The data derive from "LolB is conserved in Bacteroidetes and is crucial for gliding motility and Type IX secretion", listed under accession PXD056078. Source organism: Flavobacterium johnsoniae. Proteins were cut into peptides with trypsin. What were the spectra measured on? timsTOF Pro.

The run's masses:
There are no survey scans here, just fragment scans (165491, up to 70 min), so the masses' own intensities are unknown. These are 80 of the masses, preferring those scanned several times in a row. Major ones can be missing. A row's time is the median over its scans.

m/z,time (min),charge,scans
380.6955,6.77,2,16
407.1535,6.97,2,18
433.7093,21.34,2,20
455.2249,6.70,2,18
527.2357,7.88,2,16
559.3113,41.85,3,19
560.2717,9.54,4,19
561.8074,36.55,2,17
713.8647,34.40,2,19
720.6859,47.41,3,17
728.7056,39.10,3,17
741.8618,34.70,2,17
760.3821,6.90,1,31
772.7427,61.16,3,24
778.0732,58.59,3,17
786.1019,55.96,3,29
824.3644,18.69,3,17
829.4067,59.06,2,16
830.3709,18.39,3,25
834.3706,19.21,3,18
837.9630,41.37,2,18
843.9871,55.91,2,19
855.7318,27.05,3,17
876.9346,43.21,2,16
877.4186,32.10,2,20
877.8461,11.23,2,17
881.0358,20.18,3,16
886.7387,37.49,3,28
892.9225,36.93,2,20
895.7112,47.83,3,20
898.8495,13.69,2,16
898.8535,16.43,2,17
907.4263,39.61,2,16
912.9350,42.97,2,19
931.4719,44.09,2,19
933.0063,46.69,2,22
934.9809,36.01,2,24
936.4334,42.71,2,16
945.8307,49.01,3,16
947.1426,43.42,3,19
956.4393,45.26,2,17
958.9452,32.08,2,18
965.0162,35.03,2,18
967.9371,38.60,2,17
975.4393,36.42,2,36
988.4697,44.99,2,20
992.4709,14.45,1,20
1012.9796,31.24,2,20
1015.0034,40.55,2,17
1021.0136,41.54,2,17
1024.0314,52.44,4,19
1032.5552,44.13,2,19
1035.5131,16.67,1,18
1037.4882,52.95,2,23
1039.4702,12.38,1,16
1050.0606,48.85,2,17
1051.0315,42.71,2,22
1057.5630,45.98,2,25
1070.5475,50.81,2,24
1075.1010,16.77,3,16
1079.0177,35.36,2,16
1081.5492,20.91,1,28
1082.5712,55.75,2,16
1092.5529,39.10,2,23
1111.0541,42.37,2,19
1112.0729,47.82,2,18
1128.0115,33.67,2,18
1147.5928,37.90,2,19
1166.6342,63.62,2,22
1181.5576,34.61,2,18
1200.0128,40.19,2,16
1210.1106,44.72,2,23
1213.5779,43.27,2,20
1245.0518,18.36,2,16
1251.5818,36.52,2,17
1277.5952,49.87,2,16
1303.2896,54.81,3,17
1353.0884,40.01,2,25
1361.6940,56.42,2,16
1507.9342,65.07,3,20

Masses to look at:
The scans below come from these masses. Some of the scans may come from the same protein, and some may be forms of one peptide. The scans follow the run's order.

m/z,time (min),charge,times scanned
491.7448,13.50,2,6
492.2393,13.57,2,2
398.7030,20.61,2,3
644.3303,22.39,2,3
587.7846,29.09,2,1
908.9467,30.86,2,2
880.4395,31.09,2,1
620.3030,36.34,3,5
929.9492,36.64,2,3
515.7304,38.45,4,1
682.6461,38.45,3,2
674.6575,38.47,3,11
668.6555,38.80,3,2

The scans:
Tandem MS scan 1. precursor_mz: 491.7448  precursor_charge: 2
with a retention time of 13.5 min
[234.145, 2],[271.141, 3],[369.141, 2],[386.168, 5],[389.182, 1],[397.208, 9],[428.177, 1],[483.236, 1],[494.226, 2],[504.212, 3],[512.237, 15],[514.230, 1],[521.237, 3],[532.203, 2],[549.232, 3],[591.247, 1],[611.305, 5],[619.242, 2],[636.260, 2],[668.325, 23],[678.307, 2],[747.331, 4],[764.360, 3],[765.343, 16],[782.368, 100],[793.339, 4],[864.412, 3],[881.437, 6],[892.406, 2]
Peaks accounted for:
782.368: y7
668.325: y6
765.343: y7-NH3
512.237: y4
397.208: y3
881.437: y8
386.168: int(NGVD)
611.305: y5
764.360: y7-H2O
864.412: y8-NH3
271.141: int(VNG)
494.226: y4-H2O
234.145: y2
483.236: precursor-NH3++
Best candidate: TVNGVDYSK
Probability: 99%
Source protein: SusC-like TonB-dependent receptor (Fjoh_4814, A5FAF5)

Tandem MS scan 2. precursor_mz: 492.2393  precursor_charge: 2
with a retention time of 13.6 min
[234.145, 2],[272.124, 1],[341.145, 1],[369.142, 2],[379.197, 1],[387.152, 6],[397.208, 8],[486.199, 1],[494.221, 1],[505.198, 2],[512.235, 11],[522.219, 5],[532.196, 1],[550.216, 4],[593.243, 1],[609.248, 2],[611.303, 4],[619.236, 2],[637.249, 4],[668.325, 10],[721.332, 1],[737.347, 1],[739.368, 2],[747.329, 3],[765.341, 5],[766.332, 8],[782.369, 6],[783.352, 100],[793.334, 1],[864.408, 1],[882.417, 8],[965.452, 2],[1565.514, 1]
Relative to scan 1, this peptide measures about 0.99 Da heavier. The peaks in common include that scan's y2, y3, y4, y5 and y6. Shifted by that mass: scan 1's y7 to 783.352, y8 to 882.417.
Peaks accounted for:
783.352: y7
512.235: y4
668.325: y6
766.332: y7-NH3
882.417: y8
397.208: y3
387.152: int(N(+0.98)GVD)
765.341: y7-H2O
611.303: y5
234.145: y2
864.408: y8-H2O
494.221: y4-H2O
272.124: int(VN(+0.98)G)
379.197: y3-H2O
Best candidate: TVN(+0.98)GVDYSK
Probability: 99%
Source protein: SusC-like TonB-dependent receptor (Fjoh_4814, A5FAF5)

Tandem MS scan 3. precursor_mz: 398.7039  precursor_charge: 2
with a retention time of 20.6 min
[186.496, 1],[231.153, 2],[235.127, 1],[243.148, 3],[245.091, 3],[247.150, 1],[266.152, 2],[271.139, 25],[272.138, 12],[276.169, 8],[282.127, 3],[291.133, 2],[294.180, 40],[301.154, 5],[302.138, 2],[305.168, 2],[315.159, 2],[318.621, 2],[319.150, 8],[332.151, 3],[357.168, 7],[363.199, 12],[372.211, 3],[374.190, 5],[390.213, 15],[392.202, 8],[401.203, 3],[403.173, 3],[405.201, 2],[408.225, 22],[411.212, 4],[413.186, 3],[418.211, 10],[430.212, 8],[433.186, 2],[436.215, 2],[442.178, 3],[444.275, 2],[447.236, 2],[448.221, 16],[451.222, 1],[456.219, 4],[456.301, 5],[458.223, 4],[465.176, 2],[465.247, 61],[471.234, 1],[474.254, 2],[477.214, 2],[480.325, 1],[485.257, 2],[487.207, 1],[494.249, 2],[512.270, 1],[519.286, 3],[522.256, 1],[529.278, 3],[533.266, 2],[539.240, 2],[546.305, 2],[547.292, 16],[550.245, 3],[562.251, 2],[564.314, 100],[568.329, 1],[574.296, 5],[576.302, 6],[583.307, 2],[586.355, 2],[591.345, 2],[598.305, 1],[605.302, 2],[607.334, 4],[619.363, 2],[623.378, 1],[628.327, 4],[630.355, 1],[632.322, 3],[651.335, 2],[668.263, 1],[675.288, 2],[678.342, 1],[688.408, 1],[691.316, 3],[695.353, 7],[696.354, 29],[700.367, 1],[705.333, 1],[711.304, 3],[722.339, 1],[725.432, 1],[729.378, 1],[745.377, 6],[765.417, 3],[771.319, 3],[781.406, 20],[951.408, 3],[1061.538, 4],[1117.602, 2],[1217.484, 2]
Peaks accounted for:
564.314: y5
465.247: y4
294.180: y2
271.139: int(VGN)
408.225: y3
547.292: y5-NH3
448.221: y4-NH3
390.213: y3-H2O
418.211: int(VGNF)
276.169: y2-H2O
695.353: y6
447.236: y4-H2O
Best candidate: TMVGNFK
Probability: 99%
Source protein: SusC-like TonB-dependent receptor (Fjoh_4814, A5FAF5)

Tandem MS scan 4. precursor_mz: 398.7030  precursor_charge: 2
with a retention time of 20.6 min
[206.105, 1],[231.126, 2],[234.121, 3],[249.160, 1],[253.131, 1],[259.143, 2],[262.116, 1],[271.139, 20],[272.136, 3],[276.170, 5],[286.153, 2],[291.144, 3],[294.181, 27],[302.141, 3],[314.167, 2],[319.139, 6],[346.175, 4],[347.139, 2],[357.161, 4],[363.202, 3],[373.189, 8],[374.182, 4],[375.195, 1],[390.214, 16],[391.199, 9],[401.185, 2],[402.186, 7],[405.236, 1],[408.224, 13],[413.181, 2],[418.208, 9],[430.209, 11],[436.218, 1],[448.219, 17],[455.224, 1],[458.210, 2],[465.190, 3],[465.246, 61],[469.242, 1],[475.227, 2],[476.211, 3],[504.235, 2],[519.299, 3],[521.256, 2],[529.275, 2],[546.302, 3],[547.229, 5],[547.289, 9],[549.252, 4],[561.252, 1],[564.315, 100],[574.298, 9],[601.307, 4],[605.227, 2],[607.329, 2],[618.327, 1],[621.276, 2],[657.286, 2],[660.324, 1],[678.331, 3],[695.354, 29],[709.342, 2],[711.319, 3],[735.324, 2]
Same precursor as scan 3 and at about the same time. Shared peaks include that scan's y2, y3, y4, y5 and y6.
Peaks accounted for:
564.315: y5
465.246: y4
695.354: y6
294.181: y2
271.139: int(VGN)
448.219: y4-NH3
390.214: y3-H2O
408.224: y3
547.289: y5-NH3
391.199: y3-NH3
418.208: int(VGNF)
319.139: int(GNF)
276.170: y2-H2O
678.331: y6-NH3
262.116: int(NF)
Best candidate: TMVGNFK
Probability: 99%
Source protein: SusC-like TonB-dependent receptor (Fjoh_4814, A5FAF5)

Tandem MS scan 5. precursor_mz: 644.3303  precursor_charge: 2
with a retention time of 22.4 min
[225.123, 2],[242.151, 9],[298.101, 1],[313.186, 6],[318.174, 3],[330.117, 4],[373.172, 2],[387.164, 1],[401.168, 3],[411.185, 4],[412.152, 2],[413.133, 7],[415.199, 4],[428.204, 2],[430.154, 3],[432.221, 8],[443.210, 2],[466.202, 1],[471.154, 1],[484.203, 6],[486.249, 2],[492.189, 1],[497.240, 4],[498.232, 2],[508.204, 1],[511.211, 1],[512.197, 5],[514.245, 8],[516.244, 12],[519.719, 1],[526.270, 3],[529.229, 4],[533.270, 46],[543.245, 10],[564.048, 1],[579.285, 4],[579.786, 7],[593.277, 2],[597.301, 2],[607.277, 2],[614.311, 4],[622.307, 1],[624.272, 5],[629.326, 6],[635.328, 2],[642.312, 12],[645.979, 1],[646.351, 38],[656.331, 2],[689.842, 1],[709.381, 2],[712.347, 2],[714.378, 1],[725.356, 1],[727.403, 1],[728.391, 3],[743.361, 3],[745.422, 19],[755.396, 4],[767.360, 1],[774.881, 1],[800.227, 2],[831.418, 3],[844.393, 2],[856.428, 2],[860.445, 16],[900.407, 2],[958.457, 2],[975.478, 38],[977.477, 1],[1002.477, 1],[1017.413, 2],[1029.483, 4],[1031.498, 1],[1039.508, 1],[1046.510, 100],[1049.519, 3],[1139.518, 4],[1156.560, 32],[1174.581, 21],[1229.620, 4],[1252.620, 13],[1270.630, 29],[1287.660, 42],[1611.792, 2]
Peaks accounted for:
1046.510: y10
533.270: y5
1287.660: precursor
975.478: y9
646.351: y6
1156.560: y11-H2O
1174.581: y11
745.422: y7
860.445: y8
516.244: y5-NH3
642.312: b6
543.245: b5
242.151: b2
432.221: y4
313.186: b3
629.326: y6-NH3
1029.483: y10-NH3
415.199: y4-NH3
579.285: y11-NH3++
411.185: b4-NH3
755.396: b7
728.391: y7-NH3
318.174: y3
401.168: int(ADDV)
856.428: b8
958.457: y9-NH3
225.123: b2-NH3
635.328: precursor-H2O++
727.403: y7-H2O
387.164: int(TNNG)
Best candidate: LQADDVITNNGK
Probability: 99%
Source protein: SusC-like TonB-dependent receptor (Fjoh_4814, A5FAF5)

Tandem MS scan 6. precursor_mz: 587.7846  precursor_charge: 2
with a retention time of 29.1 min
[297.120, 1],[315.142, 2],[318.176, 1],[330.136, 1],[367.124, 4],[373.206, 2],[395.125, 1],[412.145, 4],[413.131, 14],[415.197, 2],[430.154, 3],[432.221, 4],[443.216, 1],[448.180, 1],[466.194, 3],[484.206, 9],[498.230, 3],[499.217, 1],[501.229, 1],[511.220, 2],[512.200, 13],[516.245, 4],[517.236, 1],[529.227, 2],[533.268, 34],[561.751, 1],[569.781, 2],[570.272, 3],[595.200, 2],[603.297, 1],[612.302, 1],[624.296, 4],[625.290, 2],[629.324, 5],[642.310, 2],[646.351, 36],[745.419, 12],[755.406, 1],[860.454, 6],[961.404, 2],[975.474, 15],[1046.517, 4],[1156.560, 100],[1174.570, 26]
Against scan 5, the neutral mass is about 113.09 Da lighter. Recurring here: that scan's y3, y4, y5, y6, y7, y8, y9 and y10. Shifted by that mass: scan 5's b5 to 430.154 (b4 here), b6 to 529.227 (b5 here), b7 to 642.310 (b6 here).
Peaks accounted for:
646.351: y6
533.268: y5
1174.570: precursor
975.474: y9
413.131: b4-NH3
512.200: b5-NH3
745.419: y7
860.454: y8
629.324: y6-NH3
624.296: b6-H2O
432.221: y4
412.145: b4-H2O
516.245: y5-NH3
1046.517: y10
430.154: b4
529.227: b5
511.220: b5-H2O
625.290: b6-NH3
415.197: y4-NH3
642.310: b6
318.176: y3
297.120: b3-H2O
443.216: int(DDVI)
501.229: a5
Best candidate: QADDVITNNGK
Probability: 99%
Source protein: SusC-like TonB-dependent receptor (Fjoh_4814, A5FAF5)

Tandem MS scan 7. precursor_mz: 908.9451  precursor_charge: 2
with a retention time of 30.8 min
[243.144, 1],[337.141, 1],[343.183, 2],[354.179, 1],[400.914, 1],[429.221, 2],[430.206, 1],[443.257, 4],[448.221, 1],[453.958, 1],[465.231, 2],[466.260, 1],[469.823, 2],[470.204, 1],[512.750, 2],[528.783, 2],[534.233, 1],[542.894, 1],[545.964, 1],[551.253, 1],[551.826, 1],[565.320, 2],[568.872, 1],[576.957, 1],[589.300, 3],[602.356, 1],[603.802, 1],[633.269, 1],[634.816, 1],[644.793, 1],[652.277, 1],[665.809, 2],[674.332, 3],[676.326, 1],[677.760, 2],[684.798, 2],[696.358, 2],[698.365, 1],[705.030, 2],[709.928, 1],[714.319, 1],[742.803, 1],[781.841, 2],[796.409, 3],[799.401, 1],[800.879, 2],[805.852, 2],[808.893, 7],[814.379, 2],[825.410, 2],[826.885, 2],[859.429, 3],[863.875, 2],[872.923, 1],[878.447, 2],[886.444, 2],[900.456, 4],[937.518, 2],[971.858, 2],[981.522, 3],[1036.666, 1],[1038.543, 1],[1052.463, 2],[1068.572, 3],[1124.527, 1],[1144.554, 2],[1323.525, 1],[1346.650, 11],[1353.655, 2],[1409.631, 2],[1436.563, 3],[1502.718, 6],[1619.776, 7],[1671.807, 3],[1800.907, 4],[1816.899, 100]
Peaks accounted for:
1816.899: precursor
1346.650: y11
808.893: y14++
1502.718: y13
981.522: y8
796.409: y7
826.885: b15-H2O++
354.179: b4-H2O
448.221: y4-NH3
Best candidate: TVNGVDYSK(+57.02)TMVGNFK
Probability: 40%
Source protein: SusC-like TonB-dependent receptor (Fjoh_4814, A5FAF5), if the peptide is right

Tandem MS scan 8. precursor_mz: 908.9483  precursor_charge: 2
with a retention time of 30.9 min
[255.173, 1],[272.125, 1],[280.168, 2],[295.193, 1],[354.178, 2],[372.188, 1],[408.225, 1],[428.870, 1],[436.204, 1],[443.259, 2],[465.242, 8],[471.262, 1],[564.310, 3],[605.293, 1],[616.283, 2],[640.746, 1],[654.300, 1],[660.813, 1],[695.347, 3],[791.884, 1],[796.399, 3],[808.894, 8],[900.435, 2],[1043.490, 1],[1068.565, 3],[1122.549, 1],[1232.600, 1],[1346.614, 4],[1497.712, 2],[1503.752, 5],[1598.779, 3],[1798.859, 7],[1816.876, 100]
Compared with scan 3, the neutral mass is about 1020.49 Da heavier. Recurring here: scan 3's y3, y4, y5 and y6.
Peaks accounted for:
465.242: y4
808.894: y14++
1346.614: y11
695.347: y6
1068.565: y9
564.310: y5
796.399: y7
1598.779: y14-H2O
900.435: precursor-NH3++
354.178: b4-H2O
443.259: a5
272.125: int(GVD)
408.225: y3
1122.549: b10
372.188: b4
471.262: b5
Best candidate: TVNGVDYSK(+57.02)TMVGNFK
Probability: 70%
Source protein: SusC-like TonB-dependent receptor (Fjoh_4814, A5FAF5), if the peptide is right

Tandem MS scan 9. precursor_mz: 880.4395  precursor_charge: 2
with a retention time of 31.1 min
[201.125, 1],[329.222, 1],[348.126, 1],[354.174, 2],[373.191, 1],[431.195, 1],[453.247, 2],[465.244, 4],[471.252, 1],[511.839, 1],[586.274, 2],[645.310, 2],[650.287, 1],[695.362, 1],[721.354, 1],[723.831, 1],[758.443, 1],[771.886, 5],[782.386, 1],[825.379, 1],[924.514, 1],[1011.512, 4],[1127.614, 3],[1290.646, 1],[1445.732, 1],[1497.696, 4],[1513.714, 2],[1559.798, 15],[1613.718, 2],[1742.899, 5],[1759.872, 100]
Peaks accounted for:
1759.872: precursor
465.244: y4
1011.512: y9
586.274: b6
453.247: b5-H2O
645.310: y11++
354.174: b4-H2O
1445.732: y13
471.252: b5
201.125: b2
695.362: y6
924.514: y8
Best candidate: TVNGVDYSKTMVGNFK
Probability: 90%
Source protein: SusC-like TonB-dependent receptor (Fjoh_4814, A5FAF5)

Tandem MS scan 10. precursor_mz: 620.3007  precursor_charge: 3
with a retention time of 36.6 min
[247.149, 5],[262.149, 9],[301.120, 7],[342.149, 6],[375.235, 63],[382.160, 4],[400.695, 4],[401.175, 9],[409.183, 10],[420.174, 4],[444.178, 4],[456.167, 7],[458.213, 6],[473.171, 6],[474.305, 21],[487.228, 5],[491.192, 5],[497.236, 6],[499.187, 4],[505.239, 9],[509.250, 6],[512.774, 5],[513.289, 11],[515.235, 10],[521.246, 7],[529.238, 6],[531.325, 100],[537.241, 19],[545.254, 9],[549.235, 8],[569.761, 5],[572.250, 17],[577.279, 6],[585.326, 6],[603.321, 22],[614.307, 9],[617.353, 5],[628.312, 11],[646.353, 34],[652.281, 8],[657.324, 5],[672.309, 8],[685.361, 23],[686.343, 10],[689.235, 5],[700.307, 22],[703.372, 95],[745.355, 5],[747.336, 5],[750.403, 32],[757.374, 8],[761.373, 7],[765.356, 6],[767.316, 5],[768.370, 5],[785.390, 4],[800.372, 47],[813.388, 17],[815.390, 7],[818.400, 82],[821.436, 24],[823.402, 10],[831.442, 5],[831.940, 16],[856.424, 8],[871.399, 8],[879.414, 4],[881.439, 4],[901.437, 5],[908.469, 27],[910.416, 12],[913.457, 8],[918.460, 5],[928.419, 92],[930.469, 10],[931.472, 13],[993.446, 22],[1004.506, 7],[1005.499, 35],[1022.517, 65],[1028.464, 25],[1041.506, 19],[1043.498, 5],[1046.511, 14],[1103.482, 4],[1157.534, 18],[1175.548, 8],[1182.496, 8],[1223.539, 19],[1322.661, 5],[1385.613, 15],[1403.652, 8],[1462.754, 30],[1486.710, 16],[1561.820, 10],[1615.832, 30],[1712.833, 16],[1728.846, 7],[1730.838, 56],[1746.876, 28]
Peaks accounted for:
531.325: y5
703.372: y7
928.419: b9
818.400: y8
375.235: y3
1730.838: y16
646.353: y6
685.361: y7-H2O
700.307: b7
474.305: y4
537.241: b6
1041.506: b10
813.388: b8
1712.833: y16-H2O
1385.613: b14
1046.511: y10
931.472: y9
910.416: b9-H2O
686.343: y7-NH3
409.183: int(GDVH)
614.307: precursor-H2O+++
262.149: y2
672.309: a7
301.120: b4
521.246: b10++
529.238: int(HYLD)
509.250: a6
569.761: b11-H2O++
1322.661: y12
901.437: y17++
400.695: y8-H2O++
785.390: a8
Best candidate: GAGDVHYLDLDGDGVISR
Probability: 99%
Source protein: SusC-like TonB-dependent receptor (Fjoh_4814, A5FAF5)

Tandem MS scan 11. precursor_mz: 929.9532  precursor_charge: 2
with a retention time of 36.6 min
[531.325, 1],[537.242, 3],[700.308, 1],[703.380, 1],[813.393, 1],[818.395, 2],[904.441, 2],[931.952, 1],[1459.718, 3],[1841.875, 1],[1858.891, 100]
The same neutral mass as scan 10, at another charge and at about the same time. Recurring here: scan 10's b6, b7, b8, y5, y7 and y8.
Peaks accounted for:
1858.891: precursor
1459.718: y13
537.242: b6
818.395: y8
813.393: b8
703.380: y7
531.325: y5
700.308: b7
Best candidate: GAGDVHYLDLDGDGVISR
Probability: 90%
Source protein: SusC-like TonB-dependent receptor (Fjoh_4814, A5FAF5)

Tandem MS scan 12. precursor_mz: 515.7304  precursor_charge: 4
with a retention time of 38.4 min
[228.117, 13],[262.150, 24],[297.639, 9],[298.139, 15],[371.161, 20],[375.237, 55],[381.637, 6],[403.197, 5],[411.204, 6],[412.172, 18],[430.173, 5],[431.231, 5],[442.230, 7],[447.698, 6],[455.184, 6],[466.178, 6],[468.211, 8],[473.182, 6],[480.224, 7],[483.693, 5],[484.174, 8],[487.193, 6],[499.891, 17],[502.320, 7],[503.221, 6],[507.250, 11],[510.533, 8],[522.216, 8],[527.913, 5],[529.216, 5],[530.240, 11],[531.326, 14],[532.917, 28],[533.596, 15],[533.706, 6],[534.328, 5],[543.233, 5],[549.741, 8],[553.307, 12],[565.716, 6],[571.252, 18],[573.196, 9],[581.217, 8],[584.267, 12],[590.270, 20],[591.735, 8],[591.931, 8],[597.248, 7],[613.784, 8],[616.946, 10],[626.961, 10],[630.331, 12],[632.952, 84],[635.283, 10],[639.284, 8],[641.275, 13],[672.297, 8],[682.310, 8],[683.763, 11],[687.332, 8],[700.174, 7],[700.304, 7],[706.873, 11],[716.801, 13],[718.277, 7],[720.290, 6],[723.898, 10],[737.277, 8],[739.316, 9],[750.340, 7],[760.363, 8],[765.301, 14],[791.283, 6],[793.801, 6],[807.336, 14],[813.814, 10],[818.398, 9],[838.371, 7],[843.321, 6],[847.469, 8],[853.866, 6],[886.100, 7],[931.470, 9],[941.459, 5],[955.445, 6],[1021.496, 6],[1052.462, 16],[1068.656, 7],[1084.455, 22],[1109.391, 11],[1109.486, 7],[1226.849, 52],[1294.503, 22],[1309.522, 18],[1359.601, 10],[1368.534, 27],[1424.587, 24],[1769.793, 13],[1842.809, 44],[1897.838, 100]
Compared with scan 10, this peptide measures about 201.01 Da heavier. Recurring here: that scan's y2, y3, y5, y8 and y9.
Peaks accounted for:
632.952: y18+++
375.237: y3
532.917: y14+++
262.150: y2
1084.455: y10
590.270: y16+++
571.252: y15+++
499.891: y13+++
765.301: b14++
531.326: y5
818.398: y8
931.470: y9
672.297: y12-NH3++
700.304: b7
793.801: b15++
Best candidate: YGAGDVHYLDLDGDGVISR with a calcium ion in place of two protons (+37.947 Da) (unlocalised)
Probability: 90%
Source protein: SusC-like TonB-dependent receptor (Fjoh_4814, A5FAF5)

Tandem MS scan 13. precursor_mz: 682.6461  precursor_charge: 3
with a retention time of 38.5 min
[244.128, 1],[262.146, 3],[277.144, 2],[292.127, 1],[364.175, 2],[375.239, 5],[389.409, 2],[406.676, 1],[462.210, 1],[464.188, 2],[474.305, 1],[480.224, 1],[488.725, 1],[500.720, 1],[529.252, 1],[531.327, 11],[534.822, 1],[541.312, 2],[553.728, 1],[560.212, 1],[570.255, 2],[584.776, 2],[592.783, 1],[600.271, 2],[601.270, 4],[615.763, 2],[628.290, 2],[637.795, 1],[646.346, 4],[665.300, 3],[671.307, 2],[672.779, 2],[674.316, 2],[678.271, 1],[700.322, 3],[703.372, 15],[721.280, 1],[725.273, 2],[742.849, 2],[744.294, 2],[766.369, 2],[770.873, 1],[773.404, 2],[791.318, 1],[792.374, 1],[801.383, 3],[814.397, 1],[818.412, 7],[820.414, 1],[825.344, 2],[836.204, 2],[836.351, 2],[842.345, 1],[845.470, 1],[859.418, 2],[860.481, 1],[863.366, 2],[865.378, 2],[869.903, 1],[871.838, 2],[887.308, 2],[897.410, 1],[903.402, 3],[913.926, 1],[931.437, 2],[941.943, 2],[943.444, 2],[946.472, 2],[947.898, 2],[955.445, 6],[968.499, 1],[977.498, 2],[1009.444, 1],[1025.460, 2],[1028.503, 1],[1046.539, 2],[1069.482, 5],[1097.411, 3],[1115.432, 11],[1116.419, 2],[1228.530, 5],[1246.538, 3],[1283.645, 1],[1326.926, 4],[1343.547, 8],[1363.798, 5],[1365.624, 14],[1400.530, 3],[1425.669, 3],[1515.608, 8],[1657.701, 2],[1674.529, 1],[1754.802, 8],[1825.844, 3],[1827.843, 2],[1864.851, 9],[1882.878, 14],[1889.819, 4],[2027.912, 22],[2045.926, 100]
Against scan 12, the neutral mass is about 13.98 Da lighter. Recurring here: that scan's y2, y3, y5 and y8. Moved by the same mass, divided by the ion's charge: scan 12's y18+++ to 628.290.
Peaks accounted for:
2045.926: precursor
703.372: y7
1882.878: y18
531.327: y5
1115.432: b10
1864.851: y18-H2O
1343.547: b12
1754.802: y16
1515.608: b14
818.412: y8
1228.530: b11
375.239: y3
646.346: y6
665.300: y12-NH3++
262.146: y2
1825.844: y17
801.383: y8-NH3
1097.411: b10-H2O
863.366: b8
941.943: y18++
628.290: y18+++
836.351: b16++
292.127: b3
474.305: y4
488.725: b9++
Best candidate: YGAGDVHYLDLDGDGVISR and an aluminium ion in place of three protons (+23.958 Da), position not fixed by the fragments
Probability: 90%
Source protein: SusC-like TonB-dependent receptor (Fjoh_4814, A5FAF5)

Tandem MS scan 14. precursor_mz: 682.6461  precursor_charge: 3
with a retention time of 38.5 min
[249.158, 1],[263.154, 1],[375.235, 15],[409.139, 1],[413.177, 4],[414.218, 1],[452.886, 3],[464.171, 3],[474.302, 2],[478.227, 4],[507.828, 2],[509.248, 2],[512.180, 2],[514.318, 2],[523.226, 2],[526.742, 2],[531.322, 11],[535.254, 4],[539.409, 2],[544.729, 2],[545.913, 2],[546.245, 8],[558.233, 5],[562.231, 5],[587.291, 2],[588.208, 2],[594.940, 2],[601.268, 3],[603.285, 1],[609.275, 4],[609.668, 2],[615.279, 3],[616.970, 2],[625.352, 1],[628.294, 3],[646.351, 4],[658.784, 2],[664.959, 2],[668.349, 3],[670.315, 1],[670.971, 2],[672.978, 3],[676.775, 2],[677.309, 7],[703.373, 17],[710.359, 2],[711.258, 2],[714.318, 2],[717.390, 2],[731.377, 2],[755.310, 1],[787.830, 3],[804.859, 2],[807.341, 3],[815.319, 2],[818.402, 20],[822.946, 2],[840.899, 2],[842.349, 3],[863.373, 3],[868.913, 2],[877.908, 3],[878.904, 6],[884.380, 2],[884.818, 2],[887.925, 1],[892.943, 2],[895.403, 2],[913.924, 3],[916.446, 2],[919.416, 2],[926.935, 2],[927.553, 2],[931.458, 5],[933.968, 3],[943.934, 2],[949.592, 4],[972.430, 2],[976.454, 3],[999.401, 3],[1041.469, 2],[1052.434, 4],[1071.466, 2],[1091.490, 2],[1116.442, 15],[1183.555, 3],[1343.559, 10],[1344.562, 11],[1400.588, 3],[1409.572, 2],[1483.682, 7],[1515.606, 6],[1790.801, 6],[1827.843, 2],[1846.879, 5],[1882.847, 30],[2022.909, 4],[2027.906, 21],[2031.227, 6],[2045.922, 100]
The same precursor as scan 13 and at about the same time. A modification may sit on another residue here, which would move the fragments between the two sites. Recurring here: that scan's b14, y3, y4, y5, y6, y7, y18 and y18+++.
Peaks accounted for:
2045.922: precursor
1882.847: y18
703.373: y7
375.235: y3
1344.562: b12 isotope
531.322: y5
1343.559: b12
546.245: b10++
1483.682: y13
1515.606: b14
478.227: y9++
413.177: y8-NH3++
646.351: y6
976.454: b9
1400.588: b13
1183.555: y11
464.171: b5
842.349: y8
628.294: y18+++
863.373: b8
877.908: y16++
474.302: y4
526.742: y10-H2O++
1091.490: b10
Best candidate: YGAGDVHYLDLDGDGVISR, carrying an aluminium ion in place of three protons (+23.958 Da) at an undetermined site
Probability: 90%
Source protein: SusC-like TonB-dependent receptor (Fjoh_4814, A5FAF5)

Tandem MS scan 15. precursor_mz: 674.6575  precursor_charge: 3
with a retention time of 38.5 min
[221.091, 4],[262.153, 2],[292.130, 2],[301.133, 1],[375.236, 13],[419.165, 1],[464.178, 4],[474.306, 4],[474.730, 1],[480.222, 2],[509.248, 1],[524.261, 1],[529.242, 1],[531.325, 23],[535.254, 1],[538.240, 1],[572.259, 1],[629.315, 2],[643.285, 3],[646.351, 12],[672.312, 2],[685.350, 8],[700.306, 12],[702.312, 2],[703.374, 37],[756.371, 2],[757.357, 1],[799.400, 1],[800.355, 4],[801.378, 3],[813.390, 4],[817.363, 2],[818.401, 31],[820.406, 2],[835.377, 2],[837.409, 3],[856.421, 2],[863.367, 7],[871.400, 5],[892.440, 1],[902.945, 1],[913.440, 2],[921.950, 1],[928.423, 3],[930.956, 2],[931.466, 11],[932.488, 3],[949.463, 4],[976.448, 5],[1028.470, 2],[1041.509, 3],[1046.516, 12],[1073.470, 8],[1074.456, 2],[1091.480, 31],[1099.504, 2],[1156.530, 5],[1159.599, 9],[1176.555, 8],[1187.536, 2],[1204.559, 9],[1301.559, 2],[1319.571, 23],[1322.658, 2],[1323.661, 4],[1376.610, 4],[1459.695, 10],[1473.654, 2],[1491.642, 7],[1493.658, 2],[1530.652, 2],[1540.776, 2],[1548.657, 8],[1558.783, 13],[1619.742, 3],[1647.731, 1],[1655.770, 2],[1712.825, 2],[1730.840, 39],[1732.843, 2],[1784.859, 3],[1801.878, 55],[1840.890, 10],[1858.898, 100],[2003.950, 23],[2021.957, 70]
Against scan 13, this peptide measures about 23.97 Da lighter. The peaks in common include that scan's b8, y2, y3, y4, y5, y6, y7 and y8. Shifted by that mass: that scan's b10 to 1091.480, b11 to 1204.559, b14 to 1491.642, y16 to 1730.840, y17 to 1801.878.
Peaks accounted for:
1858.898: y18
2021.957: precursor
1801.878: y17
1730.840: y16
703.374: y7
1091.480: b10
818.401: y8
531.325: y5
1558.783: y14
375.236: y3
646.351: y6
700.306: b7
1046.516: y10
1840.890: y18-H2O
1204.559: b11
1159.599: y11
1548.657: b15
1073.470: b10-H2O
1491.642: b14
863.367: b8
976.448: b9
474.306: y4
1376.610: b13
221.091: b2
464.178: b5
1784.859: y17-NH3
801.378: y8-NH3
837.409: y15++
1619.742: a16
1712.825: y16-H2O
262.153: y2
672.312: a7
1322.658: y12
292.130: b3
835.377: a8
1530.652: b15-H2O
1540.776: y14-H2O
892.440: y17-H2O++
1647.731: b16
529.242: int(HYLD)
Best candidate: YGAGDVHYLDLDGDGVISR
Probability: 99%
Source protein: SusC-like TonB-dependent receptor (Fjoh_4814, A5FAF5)

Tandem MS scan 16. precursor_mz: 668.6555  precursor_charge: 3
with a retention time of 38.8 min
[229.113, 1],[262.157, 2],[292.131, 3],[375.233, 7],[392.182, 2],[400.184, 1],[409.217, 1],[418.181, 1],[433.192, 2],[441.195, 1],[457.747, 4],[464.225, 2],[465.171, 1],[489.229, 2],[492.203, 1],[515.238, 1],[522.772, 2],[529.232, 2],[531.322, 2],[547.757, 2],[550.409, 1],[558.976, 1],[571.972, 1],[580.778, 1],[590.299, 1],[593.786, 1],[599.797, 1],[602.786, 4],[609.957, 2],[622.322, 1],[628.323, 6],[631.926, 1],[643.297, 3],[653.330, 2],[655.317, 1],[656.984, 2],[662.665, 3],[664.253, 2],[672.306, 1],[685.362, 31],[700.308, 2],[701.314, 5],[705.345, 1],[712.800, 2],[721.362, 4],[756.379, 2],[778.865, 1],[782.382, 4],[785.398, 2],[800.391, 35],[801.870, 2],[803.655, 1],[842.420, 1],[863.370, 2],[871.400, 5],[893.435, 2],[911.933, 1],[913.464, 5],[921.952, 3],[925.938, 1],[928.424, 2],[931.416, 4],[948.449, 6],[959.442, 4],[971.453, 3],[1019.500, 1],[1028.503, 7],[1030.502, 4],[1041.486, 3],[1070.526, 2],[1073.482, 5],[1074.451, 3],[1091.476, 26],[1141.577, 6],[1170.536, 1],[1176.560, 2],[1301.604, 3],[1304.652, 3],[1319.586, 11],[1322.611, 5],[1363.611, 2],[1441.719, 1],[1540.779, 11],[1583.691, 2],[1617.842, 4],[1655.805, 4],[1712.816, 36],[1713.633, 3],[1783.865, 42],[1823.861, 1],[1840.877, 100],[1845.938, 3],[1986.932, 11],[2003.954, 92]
Compared with scan 15, this peptide measures about 18.01 Da lighter. The peaks in common include scan 15's b3, b7, b8, b10, y3 and y5. Shifted by that mass: scan 15's y7 to 685.362, y8 to 800.391, y10 to 1028.503, y11 to 1141.577, y12 to 1304.652.
Peaks accounted for:
1840.877: y18
2003.954: precursor
1783.865: y17
1712.816: y16
800.391: y8
685.362: y7
1091.476: b10
1319.586: b12
1540.779: y14
1028.503: y10
375.233: y3
1141.577: y11
913.464: y9
1073.482: b10-H2O
602.786: b11++
721.362: y13++
1655.805: y15
782.382: y8-H2O
1304.652: y12
292.131: b3
1301.604: b12-H2O
531.322: y5
863.370: b8
700.308: b7
392.182: y8-NH3++
1441.719: y13
593.786: b11-H2O++
911.933: y18-H2O++
1823.861: y18-NH3
Best candidate: YGAGDVHYLDLDGD(-18.01)GVISR
Probability: 85%
Source protein: SusC-like TonB-dependent receptor (Fjoh_4814, A5FAF5)

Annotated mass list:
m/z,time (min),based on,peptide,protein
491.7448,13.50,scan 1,TVNGVDYSK,SusC-like TonB-dependent receptor (A5FAF5)
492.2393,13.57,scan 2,TVN(+0.98)GVDYSK,SusC-like TonB-dependent receptor (A5FAF5)
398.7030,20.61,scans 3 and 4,TMVGNFK,SusC-like TonB-dependent receptor (A5FAF5)
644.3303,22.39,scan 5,LQADDVITNNGK,SusC-like TonB-dependent receptor (A5FAF5)
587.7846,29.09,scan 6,QADDVITNNGK,SusC-like TonB-dependent receptor (A5FAF5)
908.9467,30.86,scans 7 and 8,TVNGVDYSK(+57.02)TMVGNFK (uncertain),"SusC-like TonB-dependent receptor (A5FAF5), if the peptide is right"
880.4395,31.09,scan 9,TVNGVDYSKTMVGNFK,SusC-like TonB-dependent receptor (A5FAF5)
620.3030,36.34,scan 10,GAGDVHYLDLDGDGVISR,SusC-like TonB-dependent receptor (A5FAF5)
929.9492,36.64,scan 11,GAGDVHYLDLDGDGVISR,SusC-like TonB-dependent receptor (A5FAF5)
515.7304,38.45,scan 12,YGAGDVHYLDLDGDGVISR with a calcium ion in place of two protons (+37.947 Da) (unlocalised),SusC-like TonB-dependent receptor (A5FAF5)
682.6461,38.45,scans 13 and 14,YGAGDVHYLDLDGDGVISR with an aluminium ion in place of three protons (+23.958 Da) (unlocalised),SusC-like TonB-dependent receptor (A5FAF5)
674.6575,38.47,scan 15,YGAGDVHYLDLDGDGVISR,SusC-like TonB-dependent receptor (A5FAF5)
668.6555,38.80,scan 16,YGAGDVHYLDLDGD(-18.01)GVISR,SusC-like TonB-dependent receptor (A5FAF5)

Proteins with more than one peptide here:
- Scans 1, 2, 3, 4, 5, 6, 9, 10, 11, 12, 13, 14, 15 and 16: 7 peptides of SusC-like TonB-dependent receptor (Fjoh_4814, A5FAF5). These scans cover residues 860-906 of its 1095 residues. Scans 7 and 8 may belong here too.